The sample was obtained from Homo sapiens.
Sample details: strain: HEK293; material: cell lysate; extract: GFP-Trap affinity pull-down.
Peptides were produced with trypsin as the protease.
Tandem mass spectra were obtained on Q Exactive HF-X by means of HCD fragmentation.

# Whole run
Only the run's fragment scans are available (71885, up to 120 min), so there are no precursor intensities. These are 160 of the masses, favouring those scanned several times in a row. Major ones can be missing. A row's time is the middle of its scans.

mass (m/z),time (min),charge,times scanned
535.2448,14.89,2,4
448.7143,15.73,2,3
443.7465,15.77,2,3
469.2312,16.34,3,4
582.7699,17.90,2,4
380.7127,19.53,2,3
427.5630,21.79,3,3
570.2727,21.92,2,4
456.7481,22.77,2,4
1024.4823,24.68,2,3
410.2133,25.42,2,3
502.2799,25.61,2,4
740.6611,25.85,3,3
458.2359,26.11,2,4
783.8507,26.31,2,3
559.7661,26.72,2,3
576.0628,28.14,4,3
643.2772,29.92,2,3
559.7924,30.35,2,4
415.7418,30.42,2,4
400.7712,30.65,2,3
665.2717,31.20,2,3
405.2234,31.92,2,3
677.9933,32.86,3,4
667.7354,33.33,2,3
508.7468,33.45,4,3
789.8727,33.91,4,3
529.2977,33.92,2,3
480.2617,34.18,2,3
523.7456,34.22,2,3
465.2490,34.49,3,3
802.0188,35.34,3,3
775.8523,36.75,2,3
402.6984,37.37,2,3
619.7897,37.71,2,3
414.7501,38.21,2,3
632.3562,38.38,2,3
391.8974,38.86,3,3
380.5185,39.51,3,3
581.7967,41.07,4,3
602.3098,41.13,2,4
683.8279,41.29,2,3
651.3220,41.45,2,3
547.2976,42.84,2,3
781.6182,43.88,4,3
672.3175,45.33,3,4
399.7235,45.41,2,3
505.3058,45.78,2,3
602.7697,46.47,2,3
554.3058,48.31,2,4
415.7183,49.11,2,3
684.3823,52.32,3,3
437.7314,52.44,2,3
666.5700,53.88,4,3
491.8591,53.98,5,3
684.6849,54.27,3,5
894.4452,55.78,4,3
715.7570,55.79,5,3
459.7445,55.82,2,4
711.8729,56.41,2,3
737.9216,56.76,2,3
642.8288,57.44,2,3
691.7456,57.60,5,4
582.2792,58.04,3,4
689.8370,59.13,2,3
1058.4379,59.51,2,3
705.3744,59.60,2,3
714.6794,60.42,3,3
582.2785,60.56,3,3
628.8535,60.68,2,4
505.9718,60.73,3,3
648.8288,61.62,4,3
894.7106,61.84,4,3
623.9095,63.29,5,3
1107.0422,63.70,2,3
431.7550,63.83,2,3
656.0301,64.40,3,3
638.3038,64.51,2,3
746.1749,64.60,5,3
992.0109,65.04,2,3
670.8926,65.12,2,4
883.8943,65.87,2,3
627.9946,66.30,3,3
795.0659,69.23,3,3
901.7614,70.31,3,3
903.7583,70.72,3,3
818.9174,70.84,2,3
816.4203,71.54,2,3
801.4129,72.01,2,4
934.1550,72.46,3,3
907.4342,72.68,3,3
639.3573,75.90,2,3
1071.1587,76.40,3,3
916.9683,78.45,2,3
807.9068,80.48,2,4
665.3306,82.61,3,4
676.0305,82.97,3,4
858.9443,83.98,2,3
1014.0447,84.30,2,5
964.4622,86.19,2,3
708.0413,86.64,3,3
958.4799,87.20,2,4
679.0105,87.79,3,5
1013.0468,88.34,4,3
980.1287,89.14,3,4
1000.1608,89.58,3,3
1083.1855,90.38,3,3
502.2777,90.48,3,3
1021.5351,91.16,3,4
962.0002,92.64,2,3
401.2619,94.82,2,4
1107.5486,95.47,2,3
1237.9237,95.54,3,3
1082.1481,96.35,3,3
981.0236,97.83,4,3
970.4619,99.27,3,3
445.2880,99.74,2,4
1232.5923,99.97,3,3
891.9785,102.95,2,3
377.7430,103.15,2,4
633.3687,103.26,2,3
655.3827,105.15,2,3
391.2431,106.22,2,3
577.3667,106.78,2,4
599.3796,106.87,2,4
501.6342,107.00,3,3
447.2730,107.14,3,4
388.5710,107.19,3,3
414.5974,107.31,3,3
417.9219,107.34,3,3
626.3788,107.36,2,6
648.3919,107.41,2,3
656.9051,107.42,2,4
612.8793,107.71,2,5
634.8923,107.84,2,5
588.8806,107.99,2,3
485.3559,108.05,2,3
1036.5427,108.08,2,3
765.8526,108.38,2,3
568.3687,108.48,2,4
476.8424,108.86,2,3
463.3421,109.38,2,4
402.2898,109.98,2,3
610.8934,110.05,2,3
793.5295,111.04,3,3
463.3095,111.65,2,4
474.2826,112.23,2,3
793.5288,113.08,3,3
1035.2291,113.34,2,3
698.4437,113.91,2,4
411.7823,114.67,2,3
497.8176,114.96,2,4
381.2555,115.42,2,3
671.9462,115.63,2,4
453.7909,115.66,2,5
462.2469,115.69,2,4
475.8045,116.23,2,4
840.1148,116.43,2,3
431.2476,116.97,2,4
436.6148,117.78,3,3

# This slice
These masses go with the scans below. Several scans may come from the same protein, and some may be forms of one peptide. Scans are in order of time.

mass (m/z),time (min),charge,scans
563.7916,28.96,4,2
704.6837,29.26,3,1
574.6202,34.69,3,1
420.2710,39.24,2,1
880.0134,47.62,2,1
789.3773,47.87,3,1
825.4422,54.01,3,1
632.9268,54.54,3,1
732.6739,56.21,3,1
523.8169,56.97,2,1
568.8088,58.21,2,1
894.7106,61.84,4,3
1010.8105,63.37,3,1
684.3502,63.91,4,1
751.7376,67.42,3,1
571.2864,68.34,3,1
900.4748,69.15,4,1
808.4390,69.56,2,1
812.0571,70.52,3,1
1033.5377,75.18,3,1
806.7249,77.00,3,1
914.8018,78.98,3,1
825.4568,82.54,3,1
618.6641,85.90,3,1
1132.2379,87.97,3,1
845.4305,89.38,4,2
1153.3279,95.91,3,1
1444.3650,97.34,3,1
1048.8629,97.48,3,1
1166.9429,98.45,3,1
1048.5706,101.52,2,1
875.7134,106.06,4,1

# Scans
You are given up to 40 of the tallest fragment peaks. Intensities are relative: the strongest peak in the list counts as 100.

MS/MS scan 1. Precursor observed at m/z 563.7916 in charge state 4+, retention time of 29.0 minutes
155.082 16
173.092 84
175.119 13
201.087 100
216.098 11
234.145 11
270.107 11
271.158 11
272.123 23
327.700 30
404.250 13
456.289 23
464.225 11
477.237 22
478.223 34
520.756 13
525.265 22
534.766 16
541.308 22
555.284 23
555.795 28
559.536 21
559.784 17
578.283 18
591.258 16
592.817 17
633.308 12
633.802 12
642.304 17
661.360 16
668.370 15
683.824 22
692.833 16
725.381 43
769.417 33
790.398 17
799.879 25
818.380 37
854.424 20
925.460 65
Leading candidate: RMESSINHISQTVDIHKEK, 0.99
Source protein: Abl interactor 2 (ABI2, Q9NYB9) (or a close relative)
Fragment assignments: y4^2 at 271.158, y5^2 at 327.700, y3 at 404.250, b8^2 at 478.223, b9^2 at 534.766, y4 at 541.308, p-NH3^4 at 559.536, p-NH3^4 iso1 at 559.784, b10^2 at 578.283, b5 at 591.258, y10^2 at 592.817, b11-H2O^2 at 633.308, b11-NH3^2 at 633.802, b11^2 at 642.304, b12-H2O^2 at 683.824, b12^2 at 692.833, y6 at 769.417, b14^2 at 799.879, b7 at 818.380
Likely interfering peptide: AEAESLYQSK (2+), giving b2 at 201.087, y2 at 234.145, b3 at 272.123, y4 at 525.265, y6 at 725.381, y7 at 854.424, y8 at 925.460

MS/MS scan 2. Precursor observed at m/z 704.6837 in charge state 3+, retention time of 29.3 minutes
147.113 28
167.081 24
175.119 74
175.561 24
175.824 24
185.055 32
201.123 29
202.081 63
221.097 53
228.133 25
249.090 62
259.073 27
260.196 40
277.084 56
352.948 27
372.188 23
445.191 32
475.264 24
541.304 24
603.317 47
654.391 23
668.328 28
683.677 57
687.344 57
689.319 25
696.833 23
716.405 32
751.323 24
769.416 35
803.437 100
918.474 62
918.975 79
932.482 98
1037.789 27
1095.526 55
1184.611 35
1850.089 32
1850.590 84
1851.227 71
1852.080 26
Leading candidate: M[+15.9949]ESSINHISQTVDIHKEK, 0.90
Source protein: Abl interactor 2 (ABI2, Q9NYB9) (or a close relative)
Fragment assignments: y1 at 147.113, a2 at 249.090, b2-H2O at 259.073, b2 at 277.084, y4 at 541.304, y5 at 654.391, y6 at 769.416, y16^2 at 918.474, y16^2 iso1 at 918.975, y10 at 1184.611

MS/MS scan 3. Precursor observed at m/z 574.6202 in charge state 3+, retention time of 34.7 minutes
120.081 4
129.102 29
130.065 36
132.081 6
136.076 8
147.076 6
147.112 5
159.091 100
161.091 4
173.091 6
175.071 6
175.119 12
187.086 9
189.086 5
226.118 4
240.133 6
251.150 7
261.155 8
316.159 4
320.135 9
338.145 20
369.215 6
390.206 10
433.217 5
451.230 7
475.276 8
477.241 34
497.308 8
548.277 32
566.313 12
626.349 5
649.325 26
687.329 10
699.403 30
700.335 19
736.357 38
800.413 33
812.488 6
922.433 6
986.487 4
Leading candidate: SSEKPTGLWSTASSQR, 0.99
Source protein: LIM domain-containing protein 1 (LIMD1, Q9UGP4)
Fragment assignments: a2 at 147.076, imm(W) at 159.091, int ST-CO at 161.091, int TA at 173.091, b2 at 175.071, y1 at 175.119, int ST at 189.086, y6-H2O^2 at 316.159, int PTGL at 369.215, y3 at 390.206, y4 at 477.241, y5 at 548.277, y6 at 649.325, b7 at 687.329, y7 at 736.357, b8 at 800.413, y8 at 922.433, b9 at 986.487

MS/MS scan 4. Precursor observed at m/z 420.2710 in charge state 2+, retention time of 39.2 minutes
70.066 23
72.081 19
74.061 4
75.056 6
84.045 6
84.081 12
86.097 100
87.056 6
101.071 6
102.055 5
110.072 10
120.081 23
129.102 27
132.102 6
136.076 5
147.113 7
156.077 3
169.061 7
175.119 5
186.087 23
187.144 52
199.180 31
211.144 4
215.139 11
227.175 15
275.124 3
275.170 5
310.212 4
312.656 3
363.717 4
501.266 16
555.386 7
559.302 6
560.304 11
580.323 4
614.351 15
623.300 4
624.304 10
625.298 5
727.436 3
Leading candidate: GQVPLVVK, 0.90
Source protein: Cullin-associated NEDD8-dissociated protein 2 (CAND2, O75155)
Fragment assignments: imm(P) at 70.066, imm(V) at 72.081, imm(Q-NH3) at 84.045, imm(K-NH3) at 84.081, imm(L/I) at 86.097, imm(Q) at 101.071, y1-H2O at 129.102, y1 at 147.113, b2-NH3 at 169.061, b2 at 186.087, int VPL at 310.212, y5 at 555.386

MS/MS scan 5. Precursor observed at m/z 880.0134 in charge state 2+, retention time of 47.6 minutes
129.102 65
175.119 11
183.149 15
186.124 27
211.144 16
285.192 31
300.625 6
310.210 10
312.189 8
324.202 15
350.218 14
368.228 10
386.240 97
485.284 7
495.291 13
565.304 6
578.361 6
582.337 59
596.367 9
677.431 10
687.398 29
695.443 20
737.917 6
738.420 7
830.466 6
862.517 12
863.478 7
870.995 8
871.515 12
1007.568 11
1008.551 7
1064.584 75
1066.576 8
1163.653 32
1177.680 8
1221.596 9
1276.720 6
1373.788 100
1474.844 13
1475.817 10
Leading candidate: VGKTPIVGQPSIPGGPVR, 0.99
Source protein: Alpha-2-HS-glycoprotein (AHSG, P12763, Bos taurus), a common contaminant
Fragment assignments: a2 at 129.102, y1 at 175.119, int PI-CO at 183.149, int GK at 186.124, int PI at 211.144, b3 at 285.192, int PIV at 310.210, int TPI at 312.189, b4-H2O at 368.228, b4 at 386.240, y5 at 485.284, int PIVGQ at 495.291, y6-NH3 at 565.304, b6-H2O at 578.361, y6 at 582.337, b6 at 596.367, b7-H2O at 677.431, y14^2 at 687.398, b7 at 695.443, y15^2 at 737.917, y15^2 iso1 at 738.420, b9-H2O at 862.517, p-H2O^2 at 870.995, p-NH3^2 at 871.515, y10 at 1007.568, y11 at 1064.584, y12 at 1163.653, b12 at 1177.680, y13 at 1276.720, y14 at 1373.788, y15 at 1474.844

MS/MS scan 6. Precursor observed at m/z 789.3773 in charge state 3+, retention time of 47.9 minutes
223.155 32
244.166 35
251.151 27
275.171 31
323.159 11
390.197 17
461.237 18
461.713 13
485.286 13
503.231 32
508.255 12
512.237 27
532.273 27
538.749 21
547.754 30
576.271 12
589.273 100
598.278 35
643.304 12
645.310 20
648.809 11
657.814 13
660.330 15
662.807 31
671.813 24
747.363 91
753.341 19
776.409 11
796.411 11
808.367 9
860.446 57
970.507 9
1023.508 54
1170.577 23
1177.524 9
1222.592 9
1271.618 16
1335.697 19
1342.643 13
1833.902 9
Leading candidate: no confident match

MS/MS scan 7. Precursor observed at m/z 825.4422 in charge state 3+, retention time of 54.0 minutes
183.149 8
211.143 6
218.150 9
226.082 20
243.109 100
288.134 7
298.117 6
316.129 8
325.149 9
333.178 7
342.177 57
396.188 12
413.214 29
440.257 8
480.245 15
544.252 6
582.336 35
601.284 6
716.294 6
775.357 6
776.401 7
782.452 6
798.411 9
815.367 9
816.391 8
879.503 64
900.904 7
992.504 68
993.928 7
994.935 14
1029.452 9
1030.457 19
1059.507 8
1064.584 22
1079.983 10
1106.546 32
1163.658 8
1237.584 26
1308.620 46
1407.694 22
Relative to scan 5, the neutral mass is about 715.29 Da heavier. The peaks in common include scan 5's y6, y11 and y12.
Leading candidate: SSGEAFHVGKTPIVGQPSIPGGPVR, 0.90
Source protein: Alpha-2-HS-glycoprotein (AHSG, P12763, Bos taurus), a common contaminant
Fragment assignments: y9^2 at 440.257, y6 at 582.336, b7 at 716.294, y8 at 782.452, b16^2 at 798.411, b8 at 815.367, y9 at 879.503, y11 at 1064.584, y12 at 1163.658

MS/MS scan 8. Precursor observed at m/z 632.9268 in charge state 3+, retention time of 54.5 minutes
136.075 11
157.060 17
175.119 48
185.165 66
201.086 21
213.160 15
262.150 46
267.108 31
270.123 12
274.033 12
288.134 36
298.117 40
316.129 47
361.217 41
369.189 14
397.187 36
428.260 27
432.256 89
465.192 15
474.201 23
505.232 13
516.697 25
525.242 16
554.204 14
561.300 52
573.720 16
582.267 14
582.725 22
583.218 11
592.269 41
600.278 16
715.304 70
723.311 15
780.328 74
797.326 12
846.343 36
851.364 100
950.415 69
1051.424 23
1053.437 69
Leading candidate: HEFSVDM[+15.9949]T[-18.0106]CGGCAEAVSR, 0.35
Source protein: Copper transport protein ATOX1 (ATOX1, O00244), if the peptide is right
Fragment assignments: y1 at 175.119, y2 at 262.150, b2 at 267.108, y3 at 361.217, y4 at 432.256, y5 at 561.300, b5-H2O at 582.267, b5 at 600.278, b6 at 715.304

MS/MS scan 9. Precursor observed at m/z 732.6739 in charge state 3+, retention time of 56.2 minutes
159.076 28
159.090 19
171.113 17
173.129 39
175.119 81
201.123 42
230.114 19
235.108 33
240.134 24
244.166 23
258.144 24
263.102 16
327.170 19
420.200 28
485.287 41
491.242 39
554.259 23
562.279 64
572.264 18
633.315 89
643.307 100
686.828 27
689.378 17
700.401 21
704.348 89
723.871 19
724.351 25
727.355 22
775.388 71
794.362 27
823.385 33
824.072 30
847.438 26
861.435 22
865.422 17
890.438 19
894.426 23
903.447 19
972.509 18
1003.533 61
Leading candidate: SAASSSVSFSPGGGGGGAAAAAAAACR, 0.90
Source protein: Myb/SANT-like DNA-binding domain-containing protein 2 (MSANTD2, Q6P1R3)
Fragment assignments: b2 at 159.076, y1 at 175.119, b3 at 230.114, int SF at 235.108, y4 at 420.200, y5 at 491.242, y6 at 562.279, b7-H2O at 572.264, y7 at 633.315, y17^2 at 643.307, y18^2 at 686.828, y8 at 704.348, y9 at 775.388, y11 at 903.447

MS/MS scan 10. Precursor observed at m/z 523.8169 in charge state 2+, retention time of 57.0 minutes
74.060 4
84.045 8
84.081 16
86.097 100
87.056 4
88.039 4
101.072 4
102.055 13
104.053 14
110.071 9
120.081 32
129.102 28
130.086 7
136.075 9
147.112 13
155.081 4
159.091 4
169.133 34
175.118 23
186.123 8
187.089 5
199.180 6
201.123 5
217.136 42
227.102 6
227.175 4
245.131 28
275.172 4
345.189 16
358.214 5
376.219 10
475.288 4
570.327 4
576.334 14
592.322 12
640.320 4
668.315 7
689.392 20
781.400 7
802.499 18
Leading candidate: LMILTVTQK, 0.99
Source protein: Cobalamin trafficking protein CblD (MMADHC, Q9H3L0)
Fragment assignments: imm(T) at 74.060, imm(Q-NH3) at 84.045, imm(K-NH3) at 84.081, imm(L/I) at 86.097, imm(Q) at 101.072, imm(M) at 104.053, y1-H2O at 129.102, y1-NH3 at 130.086, y1 at 147.112, int IL-CO at 199.180, int TV at 201.123, a2 at 217.136, int IL at 227.175, b2 at 245.131, y2 at 275.172, b3 at 358.214, y3 at 376.219, y4 at 475.288, y5 at 576.334, y7 at 802.499

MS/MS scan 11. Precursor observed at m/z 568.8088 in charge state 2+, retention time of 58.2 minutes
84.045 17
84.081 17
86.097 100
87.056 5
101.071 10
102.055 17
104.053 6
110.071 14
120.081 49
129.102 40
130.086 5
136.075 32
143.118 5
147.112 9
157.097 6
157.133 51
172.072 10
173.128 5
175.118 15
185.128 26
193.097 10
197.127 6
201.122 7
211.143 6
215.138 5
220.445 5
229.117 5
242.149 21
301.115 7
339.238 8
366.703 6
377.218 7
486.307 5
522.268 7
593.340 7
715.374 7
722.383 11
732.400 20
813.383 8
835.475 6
Leading candidate: AIGYPLKFNN, 0.90
Source protein: Myb/SANT-like DNA-binding domain-containing protein 2 (MSANTD2, Q6P1R3)
Fragment assignments: imm(K-NH3) at 84.081, imm(L/I) at 86.097, imm(N) at 87.056, imm(F) at 120.081, imm(Y) at 136.075, a2 at 157.133, b2 at 185.128, int PL at 211.143, b3 at 242.149, int PLK at 339.238, y6^2 at 366.703, int PLKF at 486.307, y4 at 522.268, y6-NH3 at 715.374, y6 at 732.400

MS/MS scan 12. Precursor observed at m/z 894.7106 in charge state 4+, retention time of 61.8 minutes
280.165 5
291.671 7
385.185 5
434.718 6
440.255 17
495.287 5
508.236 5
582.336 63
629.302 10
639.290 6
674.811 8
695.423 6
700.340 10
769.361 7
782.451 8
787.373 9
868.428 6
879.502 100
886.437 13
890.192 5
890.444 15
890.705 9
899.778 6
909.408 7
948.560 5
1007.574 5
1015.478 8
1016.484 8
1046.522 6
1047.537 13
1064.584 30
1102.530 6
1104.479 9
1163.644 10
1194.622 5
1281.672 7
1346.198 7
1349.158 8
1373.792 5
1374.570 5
Compared with scan 7, this peptide measures about 1101.51 Da heavier. Shared peaks include that scan's y6, y8, y9, y9^2, y11 and y12. Moved by the same mass, divided by the ion's charge: scan 7's b16^2 to 1349.158 (b27^2 here).
Leading candidate: HTFSGVASVESSSGEAFHVGKTPIVGQPSIPGGPVR, 0.90
Source protein: Alpha-2-HS-glycoprotein (AHSG, P12763, Bos taurus), a common contaminant
Fragment assignments: y6^2 at 291.671, b8-H2O^2 at 385.185, b9-H2O^2 at 434.718, y9^2 at 440.255, y6 at 582.336, b6 at 629.302, y7 at 695.423, b7 at 700.340, b8-H2O at 769.361, y8 at 782.451, b8 at 787.373, b9-H2O at 868.428, y9 at 879.502, b9 at 886.437, p-NH3^4 at 890.444, b27^3 at 899.778, b18^2 at 909.408, y10 at 1007.574, b10 at 1015.478, b10 iso1 at 1016.484, y11 at 1064.584, y12 at 1163.644, b27^2 at 1349.158, y14 at 1373.792

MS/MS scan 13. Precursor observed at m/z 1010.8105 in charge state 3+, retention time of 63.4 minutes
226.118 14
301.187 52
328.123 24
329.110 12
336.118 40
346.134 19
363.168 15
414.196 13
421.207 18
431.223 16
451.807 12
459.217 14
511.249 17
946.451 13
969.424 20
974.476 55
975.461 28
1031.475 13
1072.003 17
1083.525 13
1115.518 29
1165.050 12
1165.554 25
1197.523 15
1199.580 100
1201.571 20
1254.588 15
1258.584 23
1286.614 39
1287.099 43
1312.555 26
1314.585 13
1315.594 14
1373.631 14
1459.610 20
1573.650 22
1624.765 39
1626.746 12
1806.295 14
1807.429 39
Leading candidate: SNSGLGGEVSGVM[+15.9949]SKPNVDPQPWFQDGPK, 0.90
Source protein: LIM domain-containing protein 1 (LIMD1, Q9UGP4)
Fragment assignments: int PQ at 226.118, y3 at 301.187, b4-H2O at 328.123, b4-NH3 at 329.110, b4 at 346.134, int M[+15.9949]SK at 363.168, a5 at 431.223, b5 at 459.217, y8 at 974.476, y19^2 at 1072.003, y20-CH4SO^2 at 1083.525, y20^2 at 1115.518, y21^2 at 1165.050, y21^2 iso1 at 1165.554, y10 at 1199.580, y24^2 at 1286.614, y11 at 1314.585, y11 iso1 at 1315.594, y14 at 1624.765

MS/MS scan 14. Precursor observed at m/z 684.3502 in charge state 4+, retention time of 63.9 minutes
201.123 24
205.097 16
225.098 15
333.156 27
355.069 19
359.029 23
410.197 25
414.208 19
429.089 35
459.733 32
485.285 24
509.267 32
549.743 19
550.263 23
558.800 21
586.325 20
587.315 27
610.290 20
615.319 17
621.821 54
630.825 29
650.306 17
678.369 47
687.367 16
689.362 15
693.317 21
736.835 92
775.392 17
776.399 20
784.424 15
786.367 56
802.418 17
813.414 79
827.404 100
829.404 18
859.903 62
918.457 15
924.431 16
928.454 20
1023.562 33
Leading candidate: HSLWGTHVVVGSIFTNATPDSHIMK, 0.90
Source protein: Cobalamin trafficking protein CblD (MMADHC, Q9H3L0)
Fragment assignments: int SL at 201.123, b2 at 225.098, b7^2 at 410.197, y7^2 at 414.208, b8^2 at 459.733, b9^2 at 509.267, int PDSHI at 550.263, b10^2 at 558.800, b11^2 at 587.315, y5 at 615.319, b12-H2O^2 at 621.821, b12^2 at 630.825, b13-H2O^2 at 678.369, b13^2 at 687.367, b15-H2O^2 at 802.418, y7 at 827.404, b8 at 918.457, y8 at 928.454

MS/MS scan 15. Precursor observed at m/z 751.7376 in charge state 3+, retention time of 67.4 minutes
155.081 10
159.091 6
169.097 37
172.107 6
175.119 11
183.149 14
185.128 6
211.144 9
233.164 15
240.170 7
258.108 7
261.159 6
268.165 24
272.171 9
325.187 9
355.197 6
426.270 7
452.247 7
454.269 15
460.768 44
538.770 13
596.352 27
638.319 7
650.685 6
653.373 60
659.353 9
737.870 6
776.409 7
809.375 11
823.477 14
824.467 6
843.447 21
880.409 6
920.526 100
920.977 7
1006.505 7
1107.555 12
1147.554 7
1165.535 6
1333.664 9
Leading candidate: VSPGLPSPNLENGAPAVGPVQPR, 0.90
Source protein: LIM domain-containing protein 1 (LIMD1, Q9UGP4)
Fragment assignments: int PG at 155.081, b2-H2O at 169.097, y1 at 175.119, int LP-CO at 183.149, int LP at 211.144, int PGL at 268.165, y2 at 272.171, int PNL at 325.187, int SPGL at 355.197, a5 at 426.270, int PGLPS at 452.247, b5 at 454.269, y9^2 at 460.768, y5 at 596.352, y6 at 653.373, y8 at 823.477, y9 at 920.526, b14 at 1333.664

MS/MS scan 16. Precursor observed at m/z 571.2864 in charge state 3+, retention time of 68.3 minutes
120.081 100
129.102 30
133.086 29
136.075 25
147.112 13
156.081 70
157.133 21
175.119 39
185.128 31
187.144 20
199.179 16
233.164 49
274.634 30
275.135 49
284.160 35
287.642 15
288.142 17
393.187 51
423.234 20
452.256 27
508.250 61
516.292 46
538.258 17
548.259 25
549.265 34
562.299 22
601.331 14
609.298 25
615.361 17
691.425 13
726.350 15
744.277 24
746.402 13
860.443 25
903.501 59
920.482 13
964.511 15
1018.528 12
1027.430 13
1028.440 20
Leading candidate: IFGDNFDPDFIKQR, 0.90
Source protein: Serine/threonine-protein kinase Sgk3 (SGK3, Q96BR1)
Fragment assignments: imm(F) at 120.081, y1 at 175.119, a2 at 233.164, y7^2 at 452.256, int PDFIK at 601.331, y5 at 691.425, y12^2 at 726.350, y7 at 903.501, y8 at 1018.528

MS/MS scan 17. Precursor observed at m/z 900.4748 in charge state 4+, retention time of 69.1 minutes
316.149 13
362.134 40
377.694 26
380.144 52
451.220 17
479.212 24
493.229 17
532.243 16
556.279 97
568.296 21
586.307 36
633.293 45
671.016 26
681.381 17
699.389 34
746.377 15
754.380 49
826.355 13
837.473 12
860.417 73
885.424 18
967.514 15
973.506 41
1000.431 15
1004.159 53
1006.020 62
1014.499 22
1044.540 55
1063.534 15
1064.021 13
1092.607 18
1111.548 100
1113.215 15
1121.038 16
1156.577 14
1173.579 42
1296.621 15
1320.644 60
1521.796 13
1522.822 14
Leading candidate: LTVDGAAKPPLAASTGAPGAVTTLAAGQPPYPPQEQR, 0.60
Source protein: LIM domain-containing protein 1 (LIMD1, Q9UGP4), if the peptide is right
Fragment assignments: int TVD at 316.149, y6^2 at 377.694, y9^2 at 556.279, y6 at 754.380, y8 at 1014.499, y9 at 1111.548, y11 at 1296.621, y31^2 at 1521.796
Likely interfering peptide: YSEVFEAINITNNER (2+), giving b3 at 380.144, b4 at 479.212, y4 at 532.243, y5 at 633.293, y6 at 746.377, b7 at 826.355, y7 at 860.417, y8 at 973.506, y9 at 1044.540, y10 at 1173.579, y11 at 1320.644

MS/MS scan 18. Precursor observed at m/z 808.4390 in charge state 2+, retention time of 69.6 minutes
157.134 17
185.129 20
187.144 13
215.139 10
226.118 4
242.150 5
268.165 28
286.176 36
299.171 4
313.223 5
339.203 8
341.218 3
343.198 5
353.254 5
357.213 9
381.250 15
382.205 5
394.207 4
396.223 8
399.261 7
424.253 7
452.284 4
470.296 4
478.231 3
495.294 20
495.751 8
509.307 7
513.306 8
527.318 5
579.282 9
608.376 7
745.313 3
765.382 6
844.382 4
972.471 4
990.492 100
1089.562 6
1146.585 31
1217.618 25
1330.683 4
Leading candidate: AITIAGVPQSVTECVK, 0.99
Source protein: Poly(rC)-binding protein 1 (PCBP1, Q15365)
Fragment assignments: a2 at 157.134, b2 at 185.129, int IT-CO at 187.144, int IT at 215.139, int PQ at 226.118, int IAG at 242.150, b3-H2O at 268.165, b3 at 286.176, int IAGV at 341.218, int TIAG at 343.198, b4-H2O at 381.250, b4 at 399.261, b5-H2O at 452.284, b5 at 470.296, y4 at 478.231, y9^2 at 495.751, b6-H2O at 509.307, b6 at 527.318, y5 at 579.282, b7-H2O at 608.376, y7 at 765.382, y9 at 990.492, y10 at 1089.562, y11 at 1146.585, y12 at 1217.618

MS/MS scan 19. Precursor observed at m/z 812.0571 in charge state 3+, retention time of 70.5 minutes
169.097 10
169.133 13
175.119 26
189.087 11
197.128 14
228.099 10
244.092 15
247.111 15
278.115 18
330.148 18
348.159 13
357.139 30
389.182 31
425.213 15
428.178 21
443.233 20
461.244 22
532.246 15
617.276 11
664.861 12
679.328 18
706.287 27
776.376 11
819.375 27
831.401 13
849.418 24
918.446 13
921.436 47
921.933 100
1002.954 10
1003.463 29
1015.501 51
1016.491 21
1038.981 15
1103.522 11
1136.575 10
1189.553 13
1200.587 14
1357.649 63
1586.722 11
Leading candidate: VM[+15.9949]TIPYQPMPASSPVICAGGQDR, 0.99
Source protein: Poly(rC)-binding protein 1 (PCBP1, Q15365)
Fragment assignments: int PA at 169.097, int PV-CO at 169.133, y1 at 175.119, int PV at 197.128, int QD at 244.092, b2 at 247.111, b3-H2O at 330.148, b3 at 348.159, int PYQ at 389.182, b4-H2O at 443.233, b4 at 461.244, y5 at 532.246, int PYQPM at 617.276, y14^2 at 679.328, y7 at 706.287, y8 at 819.375, b7-H2O at 831.401, b7 at 849.418, y9 at 918.446, y10 at 1015.501, y12 at 1189.553, y14 at 1357.649

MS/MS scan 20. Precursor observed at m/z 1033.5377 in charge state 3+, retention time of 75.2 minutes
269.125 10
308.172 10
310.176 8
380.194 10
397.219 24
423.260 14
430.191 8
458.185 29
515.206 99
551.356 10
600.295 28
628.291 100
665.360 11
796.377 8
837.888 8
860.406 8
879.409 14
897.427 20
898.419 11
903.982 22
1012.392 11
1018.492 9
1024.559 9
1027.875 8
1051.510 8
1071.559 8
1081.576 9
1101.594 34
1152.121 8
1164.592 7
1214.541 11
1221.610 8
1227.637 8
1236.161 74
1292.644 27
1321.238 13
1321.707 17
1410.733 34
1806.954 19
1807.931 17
Leading candidate: [+42.0106]-MFHGIPATPGIGAPGNKPELYEEVKLYK, 0.99
Source protein: Vacuolar protein sorting-associated protein 28 homolog (VPS28, Q9UK41)
Fragment assignments: int PGN at 269.125, int HGI at 308.172, y2 at 310.176, int PGNK at 397.219, y3 at 423.260, a3 at 430.191, b3 at 458.185, b4 at 515.206, y4 at 551.356, a5 at 600.295, b5 at 628.291, b7 at 796.377, b8-H2O at 879.409, b8 at 897.427, y15^2 at 903.982, y18^2 at 1024.559, p-NH3^3 at 1027.875, b10 at 1051.510, y8 at 1071.559, y20^2 at 1101.594, y21^2 at 1152.121, b11 at 1164.592, b12 at 1221.610, y23-NH3^2 at 1227.637, y23^2 at 1236.161, b13 at 1292.644, y11 at 1410.733, y15 at 1806.954

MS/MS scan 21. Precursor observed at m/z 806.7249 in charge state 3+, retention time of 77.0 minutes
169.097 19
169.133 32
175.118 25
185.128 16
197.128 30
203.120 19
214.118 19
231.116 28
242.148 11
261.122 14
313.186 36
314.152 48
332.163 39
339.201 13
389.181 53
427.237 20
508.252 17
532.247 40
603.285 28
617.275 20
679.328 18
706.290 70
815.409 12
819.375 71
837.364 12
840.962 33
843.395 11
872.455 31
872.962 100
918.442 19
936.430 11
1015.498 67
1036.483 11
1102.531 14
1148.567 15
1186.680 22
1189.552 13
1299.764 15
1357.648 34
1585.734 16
Relative to scan 19, this peptide measures about 16.00 Da lighter. Recurring here: scan 19's y5, y7, y8, y9, y10, y12, y14 and y14^2. Moved by the same mass: that scan's b2 to 231.116, b3 to 332.163.
Leading candidate: VMTIPYQPMPASSPVICAGGQDR, 0.99
Source protein: Poly(rC)-binding protein 1 (PCBP1, Q15365)
Fragment assignments: int PA at 169.097, int PV-CO at 169.133, y1 at 175.118, int PV at 197.128, a2 at 203.120, b2 at 231.116, int PY at 261.122, b3-H2O at 314.152, b3 at 332.163, int PYQ at 389.181, b4-H2O at 427.237, y10^2 at 508.252, y5 at 532.247, y6 at 603.285, int PYQPM at 617.275, y14^2 at 679.328, y7 at 706.290, b7-H2O at 815.409, y8 at 819.375, y9 at 918.442, y10 at 1015.498, y11 at 1102.531, y12 at 1189.552, y14 at 1357.648, y16 at 1585.734

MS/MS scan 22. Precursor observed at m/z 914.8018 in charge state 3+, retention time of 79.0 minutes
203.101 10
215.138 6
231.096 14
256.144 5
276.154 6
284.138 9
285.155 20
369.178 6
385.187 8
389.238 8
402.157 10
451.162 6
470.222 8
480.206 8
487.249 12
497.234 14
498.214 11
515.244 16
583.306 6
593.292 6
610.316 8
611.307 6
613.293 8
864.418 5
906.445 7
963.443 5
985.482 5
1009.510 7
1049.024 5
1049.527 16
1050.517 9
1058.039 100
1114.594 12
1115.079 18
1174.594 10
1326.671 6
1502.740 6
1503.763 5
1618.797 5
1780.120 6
Leading candidate: TENGLIPWTLDNTISEENRAVIEK, 0.90
Source protein: Deubiquitinase MYSM1 (MYSM1, Q5VVJ2)
Fragment assignments: a2 at 203.101, int TL at 215.138, b2 at 231.096, int PW-CO at 256.144, y2 at 276.154, int PW at 284.138, int NGL at 285.155, int PWT at 385.187, y3 at 389.238, b4 at 402.157, a5 at 487.249, b5-H2O at 497.234, b5-NH3 at 498.214, b5 at 515.244, b6-H2O at 610.316, b6-NH3 at 611.307, int PWTLD at 613.293, y17^2 at 1009.510, y18-H2O^2 at 1049.024, y18-NH3^2 at 1049.527, y18^2 at 1058.039, y10 at 1174.594

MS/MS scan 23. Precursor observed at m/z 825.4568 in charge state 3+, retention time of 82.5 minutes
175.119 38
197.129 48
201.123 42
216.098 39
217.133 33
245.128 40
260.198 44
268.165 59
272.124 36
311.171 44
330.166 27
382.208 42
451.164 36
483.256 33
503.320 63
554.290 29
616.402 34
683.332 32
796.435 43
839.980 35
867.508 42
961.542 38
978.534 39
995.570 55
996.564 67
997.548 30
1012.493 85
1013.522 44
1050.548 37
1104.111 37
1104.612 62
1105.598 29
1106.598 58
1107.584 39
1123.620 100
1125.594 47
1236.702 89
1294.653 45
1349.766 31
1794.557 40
Leading candidate: APVNTAELTDLLIQQNHIGSVIK, 0.98
Source protein: BRCA2 and CDKN1A-interacting protein (BCCIP, Q9P287)
Fragment assignments: int PV at 197.129, int NT at 216.098, y2 at 260.198, b3 at 268.165, int PVN at 311.171, int LTD at 330.166, b4 at 382.208, b5 at 483.256, y5 at 503.320, b6 at 554.290, y6 at 616.402, b7 at 683.332, b8 at 796.435, y15^2 at 839.980, y8 at 867.508, y9-NH3 at 978.534, y9 at 995.570, y18^2 at 996.564, b10 at 1012.493, y20^2 at 1104.111, y20^2 iso1 at 1104.612, y10-H2O at 1105.598, y10-NH3 at 1106.598, b11-H2O at 1107.584, y10 at 1123.620, b11 at 1125.594, y11 at 1236.702, y12 at 1349.766

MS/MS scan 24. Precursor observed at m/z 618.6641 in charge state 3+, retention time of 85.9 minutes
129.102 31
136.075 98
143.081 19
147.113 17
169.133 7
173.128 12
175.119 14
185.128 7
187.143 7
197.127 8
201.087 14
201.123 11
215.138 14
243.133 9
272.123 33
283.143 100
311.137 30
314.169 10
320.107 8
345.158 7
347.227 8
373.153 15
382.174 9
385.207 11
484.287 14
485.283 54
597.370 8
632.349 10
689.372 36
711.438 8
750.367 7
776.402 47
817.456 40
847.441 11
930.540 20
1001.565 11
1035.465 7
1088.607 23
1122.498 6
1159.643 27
Leading candidate: FYAAEIASALGYLHSIK, 0.99
Source protein: Serine/threonine-protein kinase Sgk3 (SGK3, Q96BR1)
Fragment assignments: y1-H2O at 129.102, imm(Y) at 136.075, int AA at 143.081, y1 at 147.113, int SI-CO at 173.128, int IA at 185.128, int AE at 201.087, int SI at 201.123, int EI-CO at 215.138, int EI at 243.133, int AAE at 272.123, a2 at 283.143, b2 at 311.137, int AEI at 314.169, y3 at 347.227, b3 at 382.174, int AAEI at 385.207, y4 at 484.287, y5 at 597.370, y7 at 817.456, y8 at 930.540, y9 at 1001.565, y10 at 1088.607, y11 at 1159.643

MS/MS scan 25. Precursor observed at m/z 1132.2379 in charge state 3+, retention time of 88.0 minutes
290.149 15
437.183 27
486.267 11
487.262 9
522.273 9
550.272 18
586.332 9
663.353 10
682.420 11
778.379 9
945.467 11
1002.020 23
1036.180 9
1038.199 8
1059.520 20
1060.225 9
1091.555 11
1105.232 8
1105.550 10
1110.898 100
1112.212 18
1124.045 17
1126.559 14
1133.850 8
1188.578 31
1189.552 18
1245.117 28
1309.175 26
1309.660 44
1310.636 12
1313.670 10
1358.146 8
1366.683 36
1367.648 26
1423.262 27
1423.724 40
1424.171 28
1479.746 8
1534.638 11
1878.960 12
Leading candidate: AFAM[+15.9949]IIDKLEEDINSSMTNSTAASRPPVTLR, 0.90
Source protein: Poly(rC)-binding protein 1 (PCBP1, Q15365)
Fragment assignments: b3 at 290.149, b4 at 437.183, b5-CH4SO at 486.267, a5 at 522.273, b5 at 550.272, b6 at 663.353, y6 at 682.420, b7 at 778.379, y18^2 at 945.467, y19^2 at 1002.020, y20^2 at 1059.520, p-CH4SO^3 at 1110.898, y21^2 at 1124.045, p-NH3^3 at 1126.559, y22^2 at 1188.578, y23^2 at 1245.117, y24^2 at 1309.175, y25-NH3^2 at 1358.146, y25^2 at 1366.683, y27^2 at 1479.746

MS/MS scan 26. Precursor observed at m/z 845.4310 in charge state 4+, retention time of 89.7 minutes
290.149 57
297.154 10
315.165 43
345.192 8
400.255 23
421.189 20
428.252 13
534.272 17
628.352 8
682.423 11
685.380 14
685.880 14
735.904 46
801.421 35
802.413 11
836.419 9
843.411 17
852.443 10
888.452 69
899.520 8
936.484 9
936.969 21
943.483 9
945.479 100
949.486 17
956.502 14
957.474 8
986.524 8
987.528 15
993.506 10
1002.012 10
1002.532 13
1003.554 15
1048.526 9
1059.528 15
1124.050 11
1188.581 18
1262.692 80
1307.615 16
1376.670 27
Compared with scan 25, the neutral mass is about 16.00 Da lighter. The peaks in common include scan 25's b3, y6, y18^2, y19^2, y20^2, y21^2 and y22^2. Moved by the same mass: that scan's b4 to 421.189, b5 to 534.272.
Leading candidate: AFAMIIDKLEEDINSSMTNSTAASRPPVTLR, 0.90
Source protein: Poly(rC)-binding protein 1 (PCBP1, Q15365)
Fragment assignments: b3 at 290.149, int INS-H2O at 297.154, int INS at 315.165, b4 at 421.189, b5 at 534.272, y12^2 at 628.352, y6 at 682.423, y13^2 at 685.380, y13^2 iso1 at 685.880, y14^2 at 735.904, y15^2 at 801.421, b14^2 at 802.413, y16-NH3^2 at 836.419, y17^2 at 888.452, y18-NH3^2 at 936.969, y18^2 at 945.479, b9-NH3 at 986.524, y19-NH3^2 at 993.506, y19^2 at 1002.012, b9 at 1003.554, y20^2 at 1059.528, y21^2 at 1124.050, y22^2 at 1188.581, b12 at 1376.670

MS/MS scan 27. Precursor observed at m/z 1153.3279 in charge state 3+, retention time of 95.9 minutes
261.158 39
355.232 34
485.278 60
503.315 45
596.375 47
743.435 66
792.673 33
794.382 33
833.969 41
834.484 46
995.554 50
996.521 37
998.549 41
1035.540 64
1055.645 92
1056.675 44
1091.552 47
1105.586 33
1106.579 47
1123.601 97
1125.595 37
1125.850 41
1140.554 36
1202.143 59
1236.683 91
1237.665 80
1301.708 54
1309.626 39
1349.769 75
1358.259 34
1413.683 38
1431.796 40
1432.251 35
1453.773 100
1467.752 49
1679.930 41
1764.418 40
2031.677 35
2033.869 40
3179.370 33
Relative to scan 23, this peptide measures about 983.61 Da heavier. The peaks in common include scan 23's y5, y9, y10, y11 and y12.
Leading candidate: LLQQLFLKAPVNTAELTDLLIQQNHIGSVIK, 0.90
Source protein: BRCA2 and CDKN1A-interacting protein (BCCIP, Q9P287)
Fragment assignments: int LF at 261.158, b3 at 355.232, y5 at 503.315, b5 at 596.375, b6 at 743.435, b15^2 at 833.969, y9 at 995.554, b18^2 at 998.549, b9 at 1055.645, y10-H2O at 1105.586, y10-NH3 at 1106.579, y10 at 1123.601, y22^2 at 1202.143, y11 at 1236.683, y23^2 at 1237.665, y24^2 at 1301.708, y12 at 1349.769, y25^2 at 1358.259, y26^2 at 1431.796

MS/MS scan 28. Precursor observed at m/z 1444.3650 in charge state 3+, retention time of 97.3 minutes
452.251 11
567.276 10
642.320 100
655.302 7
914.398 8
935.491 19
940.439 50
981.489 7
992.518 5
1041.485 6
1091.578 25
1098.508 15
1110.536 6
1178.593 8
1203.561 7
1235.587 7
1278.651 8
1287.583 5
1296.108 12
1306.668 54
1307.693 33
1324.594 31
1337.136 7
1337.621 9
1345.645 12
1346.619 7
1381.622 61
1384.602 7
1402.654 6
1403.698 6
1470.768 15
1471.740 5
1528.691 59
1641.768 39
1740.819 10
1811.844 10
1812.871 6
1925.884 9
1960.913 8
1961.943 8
Leading candidate: RLQEDPPVGVSGAPSENNIMQWNAVIFGPEGTPFEDGTFK, 0.90
Source protein: Ubiquitin-conjugating enzyme E2 B (UBE2B, P63146)
Fragment assignments: y4 at 452.251, y5 at 567.276, b5 at 642.320, int PSENNI at 655.302, b8 at 935.491, y8 at 940.439, b9 at 992.518, y9 at 1041.485, b10 at 1091.578, y10 at 1098.508, b21^2 at 1110.536, b22^2 at 1203.561, b24^2 at 1296.108, b13 at 1306.668, y12 at 1324.594, b25-NH3^2 at 1337.136, b25^2 at 1345.645, y13 at 1381.622, y14 at 1528.691, y15 at 1641.768, y16 at 1740.819

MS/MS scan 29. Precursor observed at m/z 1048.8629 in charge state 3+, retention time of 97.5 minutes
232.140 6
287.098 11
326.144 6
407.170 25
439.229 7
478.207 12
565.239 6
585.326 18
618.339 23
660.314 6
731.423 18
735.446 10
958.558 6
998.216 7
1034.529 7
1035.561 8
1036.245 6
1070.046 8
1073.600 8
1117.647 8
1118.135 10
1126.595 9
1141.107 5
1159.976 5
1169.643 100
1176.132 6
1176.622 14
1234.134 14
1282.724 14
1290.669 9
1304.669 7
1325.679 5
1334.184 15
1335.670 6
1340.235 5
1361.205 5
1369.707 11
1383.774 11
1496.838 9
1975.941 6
Leading candidate: GYWASLDASTQTTHELTIPNNLIGCIIGR, 0.99
Source protein: Poly(rC)-binding protein 1 (PCBP1, Q15365)
Fragment assignments: y2 at 232.140, int PNN at 326.144, b3 at 407.170, int IPNN at 439.229, b4 at 478.207, b5 at 565.239, y11^2 at 585.326, y6 at 618.339, b6-H2O at 660.314, y7 at 731.423, y9 at 958.558, y21^2 at 1141.107, y11 at 1169.643, y22^2 at 1176.622, y23^2 at 1234.134, y12 at 1282.724, y24^2 at 1290.669, y25-NH3^2 at 1325.679, y25^2 at 1334.184, y26-NH3^2 at 1361.205, y26^2 at 1369.707, y13 at 1383.774, b18 at 1975.941

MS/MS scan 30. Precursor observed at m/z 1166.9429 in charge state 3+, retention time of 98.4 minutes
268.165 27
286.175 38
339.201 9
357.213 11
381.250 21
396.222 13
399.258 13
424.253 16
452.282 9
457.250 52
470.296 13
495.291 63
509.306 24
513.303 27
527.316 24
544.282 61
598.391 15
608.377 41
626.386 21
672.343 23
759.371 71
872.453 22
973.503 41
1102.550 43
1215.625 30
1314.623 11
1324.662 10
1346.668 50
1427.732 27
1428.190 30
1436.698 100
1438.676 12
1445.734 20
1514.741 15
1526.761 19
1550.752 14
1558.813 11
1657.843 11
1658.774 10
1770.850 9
Leading candidate: AITIAGVP[+15.9949]QSVTECVKQ[-17.0265]ICLVMLETLSQSPQGR, 0.35
Source protein: Poly(rC)-binding protein 1 (PCBP1, Q15365), if the peptide is right
Fragment assignments: b3-H2O at 268.165, b3 at 286.175, int VKQ[-17.0265] at 339.201, b4-H2O at 381.250, b4 at 399.258, b5-H2O at 452.282, y4 at 457.250, b5 at 470.296, b6-H2O at 509.306, b6 at 527.316, y5 at 544.282, a7 at 598.391, b7-H2O at 608.377, b7 at 626.386, y6 at 672.343, y7 at 759.371, y8 at 872.453, y9 at 973.503, y10 at 1102.550, y11 at 1215.625, y12 at 1346.668, y13-H2O at 1427.732, y26-H2O^2 at 1428.190, y13 at 1445.734, y14 at 1558.813, y31^2 at 1657.843

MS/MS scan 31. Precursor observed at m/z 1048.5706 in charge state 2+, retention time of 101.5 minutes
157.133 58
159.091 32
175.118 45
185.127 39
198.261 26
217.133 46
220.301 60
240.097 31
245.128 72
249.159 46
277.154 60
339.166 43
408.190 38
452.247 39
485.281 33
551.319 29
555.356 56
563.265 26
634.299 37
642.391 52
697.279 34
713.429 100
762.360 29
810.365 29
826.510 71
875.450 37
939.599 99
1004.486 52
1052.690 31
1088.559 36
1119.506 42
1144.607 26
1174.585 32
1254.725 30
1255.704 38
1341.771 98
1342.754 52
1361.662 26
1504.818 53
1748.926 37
Leading candidate: LYAPFYSSDILIASPLGLR, 0.99
Source protein: U3 small nucleolar RNA-associated protein 25 homolog (UTP25, Q68CQ4)
Fragment assignments: int IA-CO at 157.133, y1 at 175.118, int IA at 185.127, int PF-CO at 217.133, int PF at 245.128, a2 at 249.159, b2 at 277.154, int PFY at 408.190, y5 at 555.356, y6 at 642.391, int PFYSSD at 697.279, y7 at 713.429, y8 at 826.510, y9 at 939.599, y10 at 1052.690, y12 at 1254.725, y13 at 1341.771, y14 at 1504.818, y16 at 1748.926

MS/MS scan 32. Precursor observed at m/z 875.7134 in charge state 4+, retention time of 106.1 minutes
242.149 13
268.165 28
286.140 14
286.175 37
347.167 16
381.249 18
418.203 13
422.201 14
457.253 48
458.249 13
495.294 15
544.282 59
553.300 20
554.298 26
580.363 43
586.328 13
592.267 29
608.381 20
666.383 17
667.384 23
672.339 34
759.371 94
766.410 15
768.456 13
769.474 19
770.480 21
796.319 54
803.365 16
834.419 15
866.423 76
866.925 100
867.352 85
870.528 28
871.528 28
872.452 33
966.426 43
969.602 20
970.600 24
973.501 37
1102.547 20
Leading candidate: AITIAGVPQSVTECVKQICLVMLETLSQSPQGR, 0.90
Source protein: Poly(rC)-binding protein 1 (PCBP1, Q15365)
Fragment assignments: int IAG at 242.149, b3-H2O at 268.165, b3 at 286.175, b4-H2O at 381.249, y4 at 457.253, y5 at 544.282, y6 at 672.339, y7 at 759.371, y8 at 872.452, y9 at 973.501, y10 at 1102.547

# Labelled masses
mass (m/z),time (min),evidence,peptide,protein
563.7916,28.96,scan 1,RMESSINHISQTVDIHKEK,ABI2 (or a close relative)
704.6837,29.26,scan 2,M[+15.9949]ESSINHISQTVDIHKEK,ABI2 (or a close relative)
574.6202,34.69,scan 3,SSEKPTGLWSTASSQR,LIMD1
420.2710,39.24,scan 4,GQVPLVVK,CAND2
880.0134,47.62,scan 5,VGKTPIVGQPSIPGGPVR,"AHSG of Bos taurus, a contaminant"
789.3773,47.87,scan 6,unknown,-
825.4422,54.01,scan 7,SSGEAFHVGKTPIVGQPSIPGGPVR,"AHSG of Bos taurus, a contaminant"
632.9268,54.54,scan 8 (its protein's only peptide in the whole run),HEFSVDM[+15.9949]T[-18.0106]CGGCAEAVSR (only a guess),"ATOX1, if the peptide is right (rests on one peptide)"
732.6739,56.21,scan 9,SAASSSVSFSPGGGGGGAAAAAAAACR,MSANTD2
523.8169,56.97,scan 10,LMILTVTQK,MMADHC
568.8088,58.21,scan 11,AIGYPLKFNN,MSANTD2
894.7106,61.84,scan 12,HTFSGVASVESSSGEAFHVGKTPIVGQPSIPGGPVR,"AHSG of Bos taurus, a contaminant"
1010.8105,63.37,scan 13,SNSGLGGEVSGVM[+15.9949]SKPNVDPQPWFQDGPK,LIMD1
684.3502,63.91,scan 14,HSLWGTHVVVGSIFTNATPDSHIMK,MMADHC
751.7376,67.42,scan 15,VSPGLPSPNLENGAPAVGPVQPR,LIMD1
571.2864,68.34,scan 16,IFGDNFDPDFIKQR,SGK3
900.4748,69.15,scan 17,LTVDGAAKPPLAASTGAPGAVTTLAAGQPPYPPQEQR (uncertain),"LIMD1, if the peptide is right"
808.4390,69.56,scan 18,AITIAGVPQSVTECVK,PCBP1
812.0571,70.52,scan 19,VM[+15.9949]TIPYQPMPASSPVICAGGQDR,PCBP1
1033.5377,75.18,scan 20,[+42.0106]-MFHGIPATPGIGAPGNKPELYEEVKLYK,VPS28
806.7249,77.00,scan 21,VMTIPYQPMPASSPVICAGGQDR,PCBP1
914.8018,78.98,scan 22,TENGLIPWTLDNTISEENRAVIEK,MYSM1
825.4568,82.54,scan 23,APVNTAELTDLLIQQNHIGSVIK,BCCIP
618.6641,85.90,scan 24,FYAAEIASALGYLHSIK,SGK3
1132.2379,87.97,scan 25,AFAM[+15.9949]IIDKLEEDINSSMTNSTAASRPPVTLR,PCBP1
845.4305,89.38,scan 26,AFAMIIDKLEEDINSSMTNSTAASRPPVTLR,PCBP1
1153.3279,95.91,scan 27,LLQQLFLKAPVNTAELTDLLIQQNHIGSVIK,BCCIP
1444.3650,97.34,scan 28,RLQEDPPVGVSGAPSENNIMQWNAVIFGPEGTPFEDGTFK,UBE2B
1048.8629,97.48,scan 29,GYWASLDASTQTTHELTIPNNLIGCIIGR,PCBP1
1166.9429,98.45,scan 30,AITIAGVP[+15.9949]QSVTECVKQ[-17.0265]ICLVMLETLSQSPQGR (only a guess),"PCBP1, if the peptide is right"
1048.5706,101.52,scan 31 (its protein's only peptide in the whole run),LYAPFYSSDILIASPLGLR,UTP25 (rests on one peptide)
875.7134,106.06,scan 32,AITIAGVPQSVTECVKQICLVMLETLSQSPQGR,PCBP1

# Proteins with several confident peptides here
- Scans 1 and 2: 2 peptides of Abl interactor 2 (ABI2, Q9NYB9). These scans cover residues 85-103 of its 513 residues. Each could also come from a close relative.
- Scans 3, 13 and 15: 3 peptides of LIM domain-containing protein 1 (LIMD1, Q9UGP4). These scans cover residues 255-293 and 314-342 of its 676 residues. Scan 17 may belong here too.
- Scans 5, 7 and 12: 3 peptides of Alpha-2-HS-glycoprotein (AHSG, P12763, Bos taurus), a common contaminant. These scans cover residues 313-348 of its 359 residues.
- Scans 9 and 11: 2 peptides of Myb/SANT-like DNA-binding domain-containing protein 2 (MSANTD2, Q6P1R3). These scans cover residues 74-100 and 550-559 of its 559 residues.
- Scans 10 and 14: 2 peptides of Cobalamin trafficking protein CblD (MMADHC, Q9H3L0). These scans cover residues 173-181 and 267-291 of its 296 residues.
- Scans 16 and 24: 2 peptides of Serine/threonine-protein kinase Sgk3 (SGK3, Q96BR1). These scans cover residues 77-90 and 265-281 of its 496 residues.
- Scans 18, 19, 21, 25, 26, 29 and 32: 5 peptides of Poly(rC)-binding protein 1 (PCBP1, Q15365). These scans cover residues 71-101, 145-200 and 269-297 of its 356 residues. Scan 30 may belong here too.
- Scans 23 and 27: 2 peptides of BRCA2 and CDKN1A-interacting protein (BCCIP, Q9P287). These scans cover residues 77-107 of its 314 residues.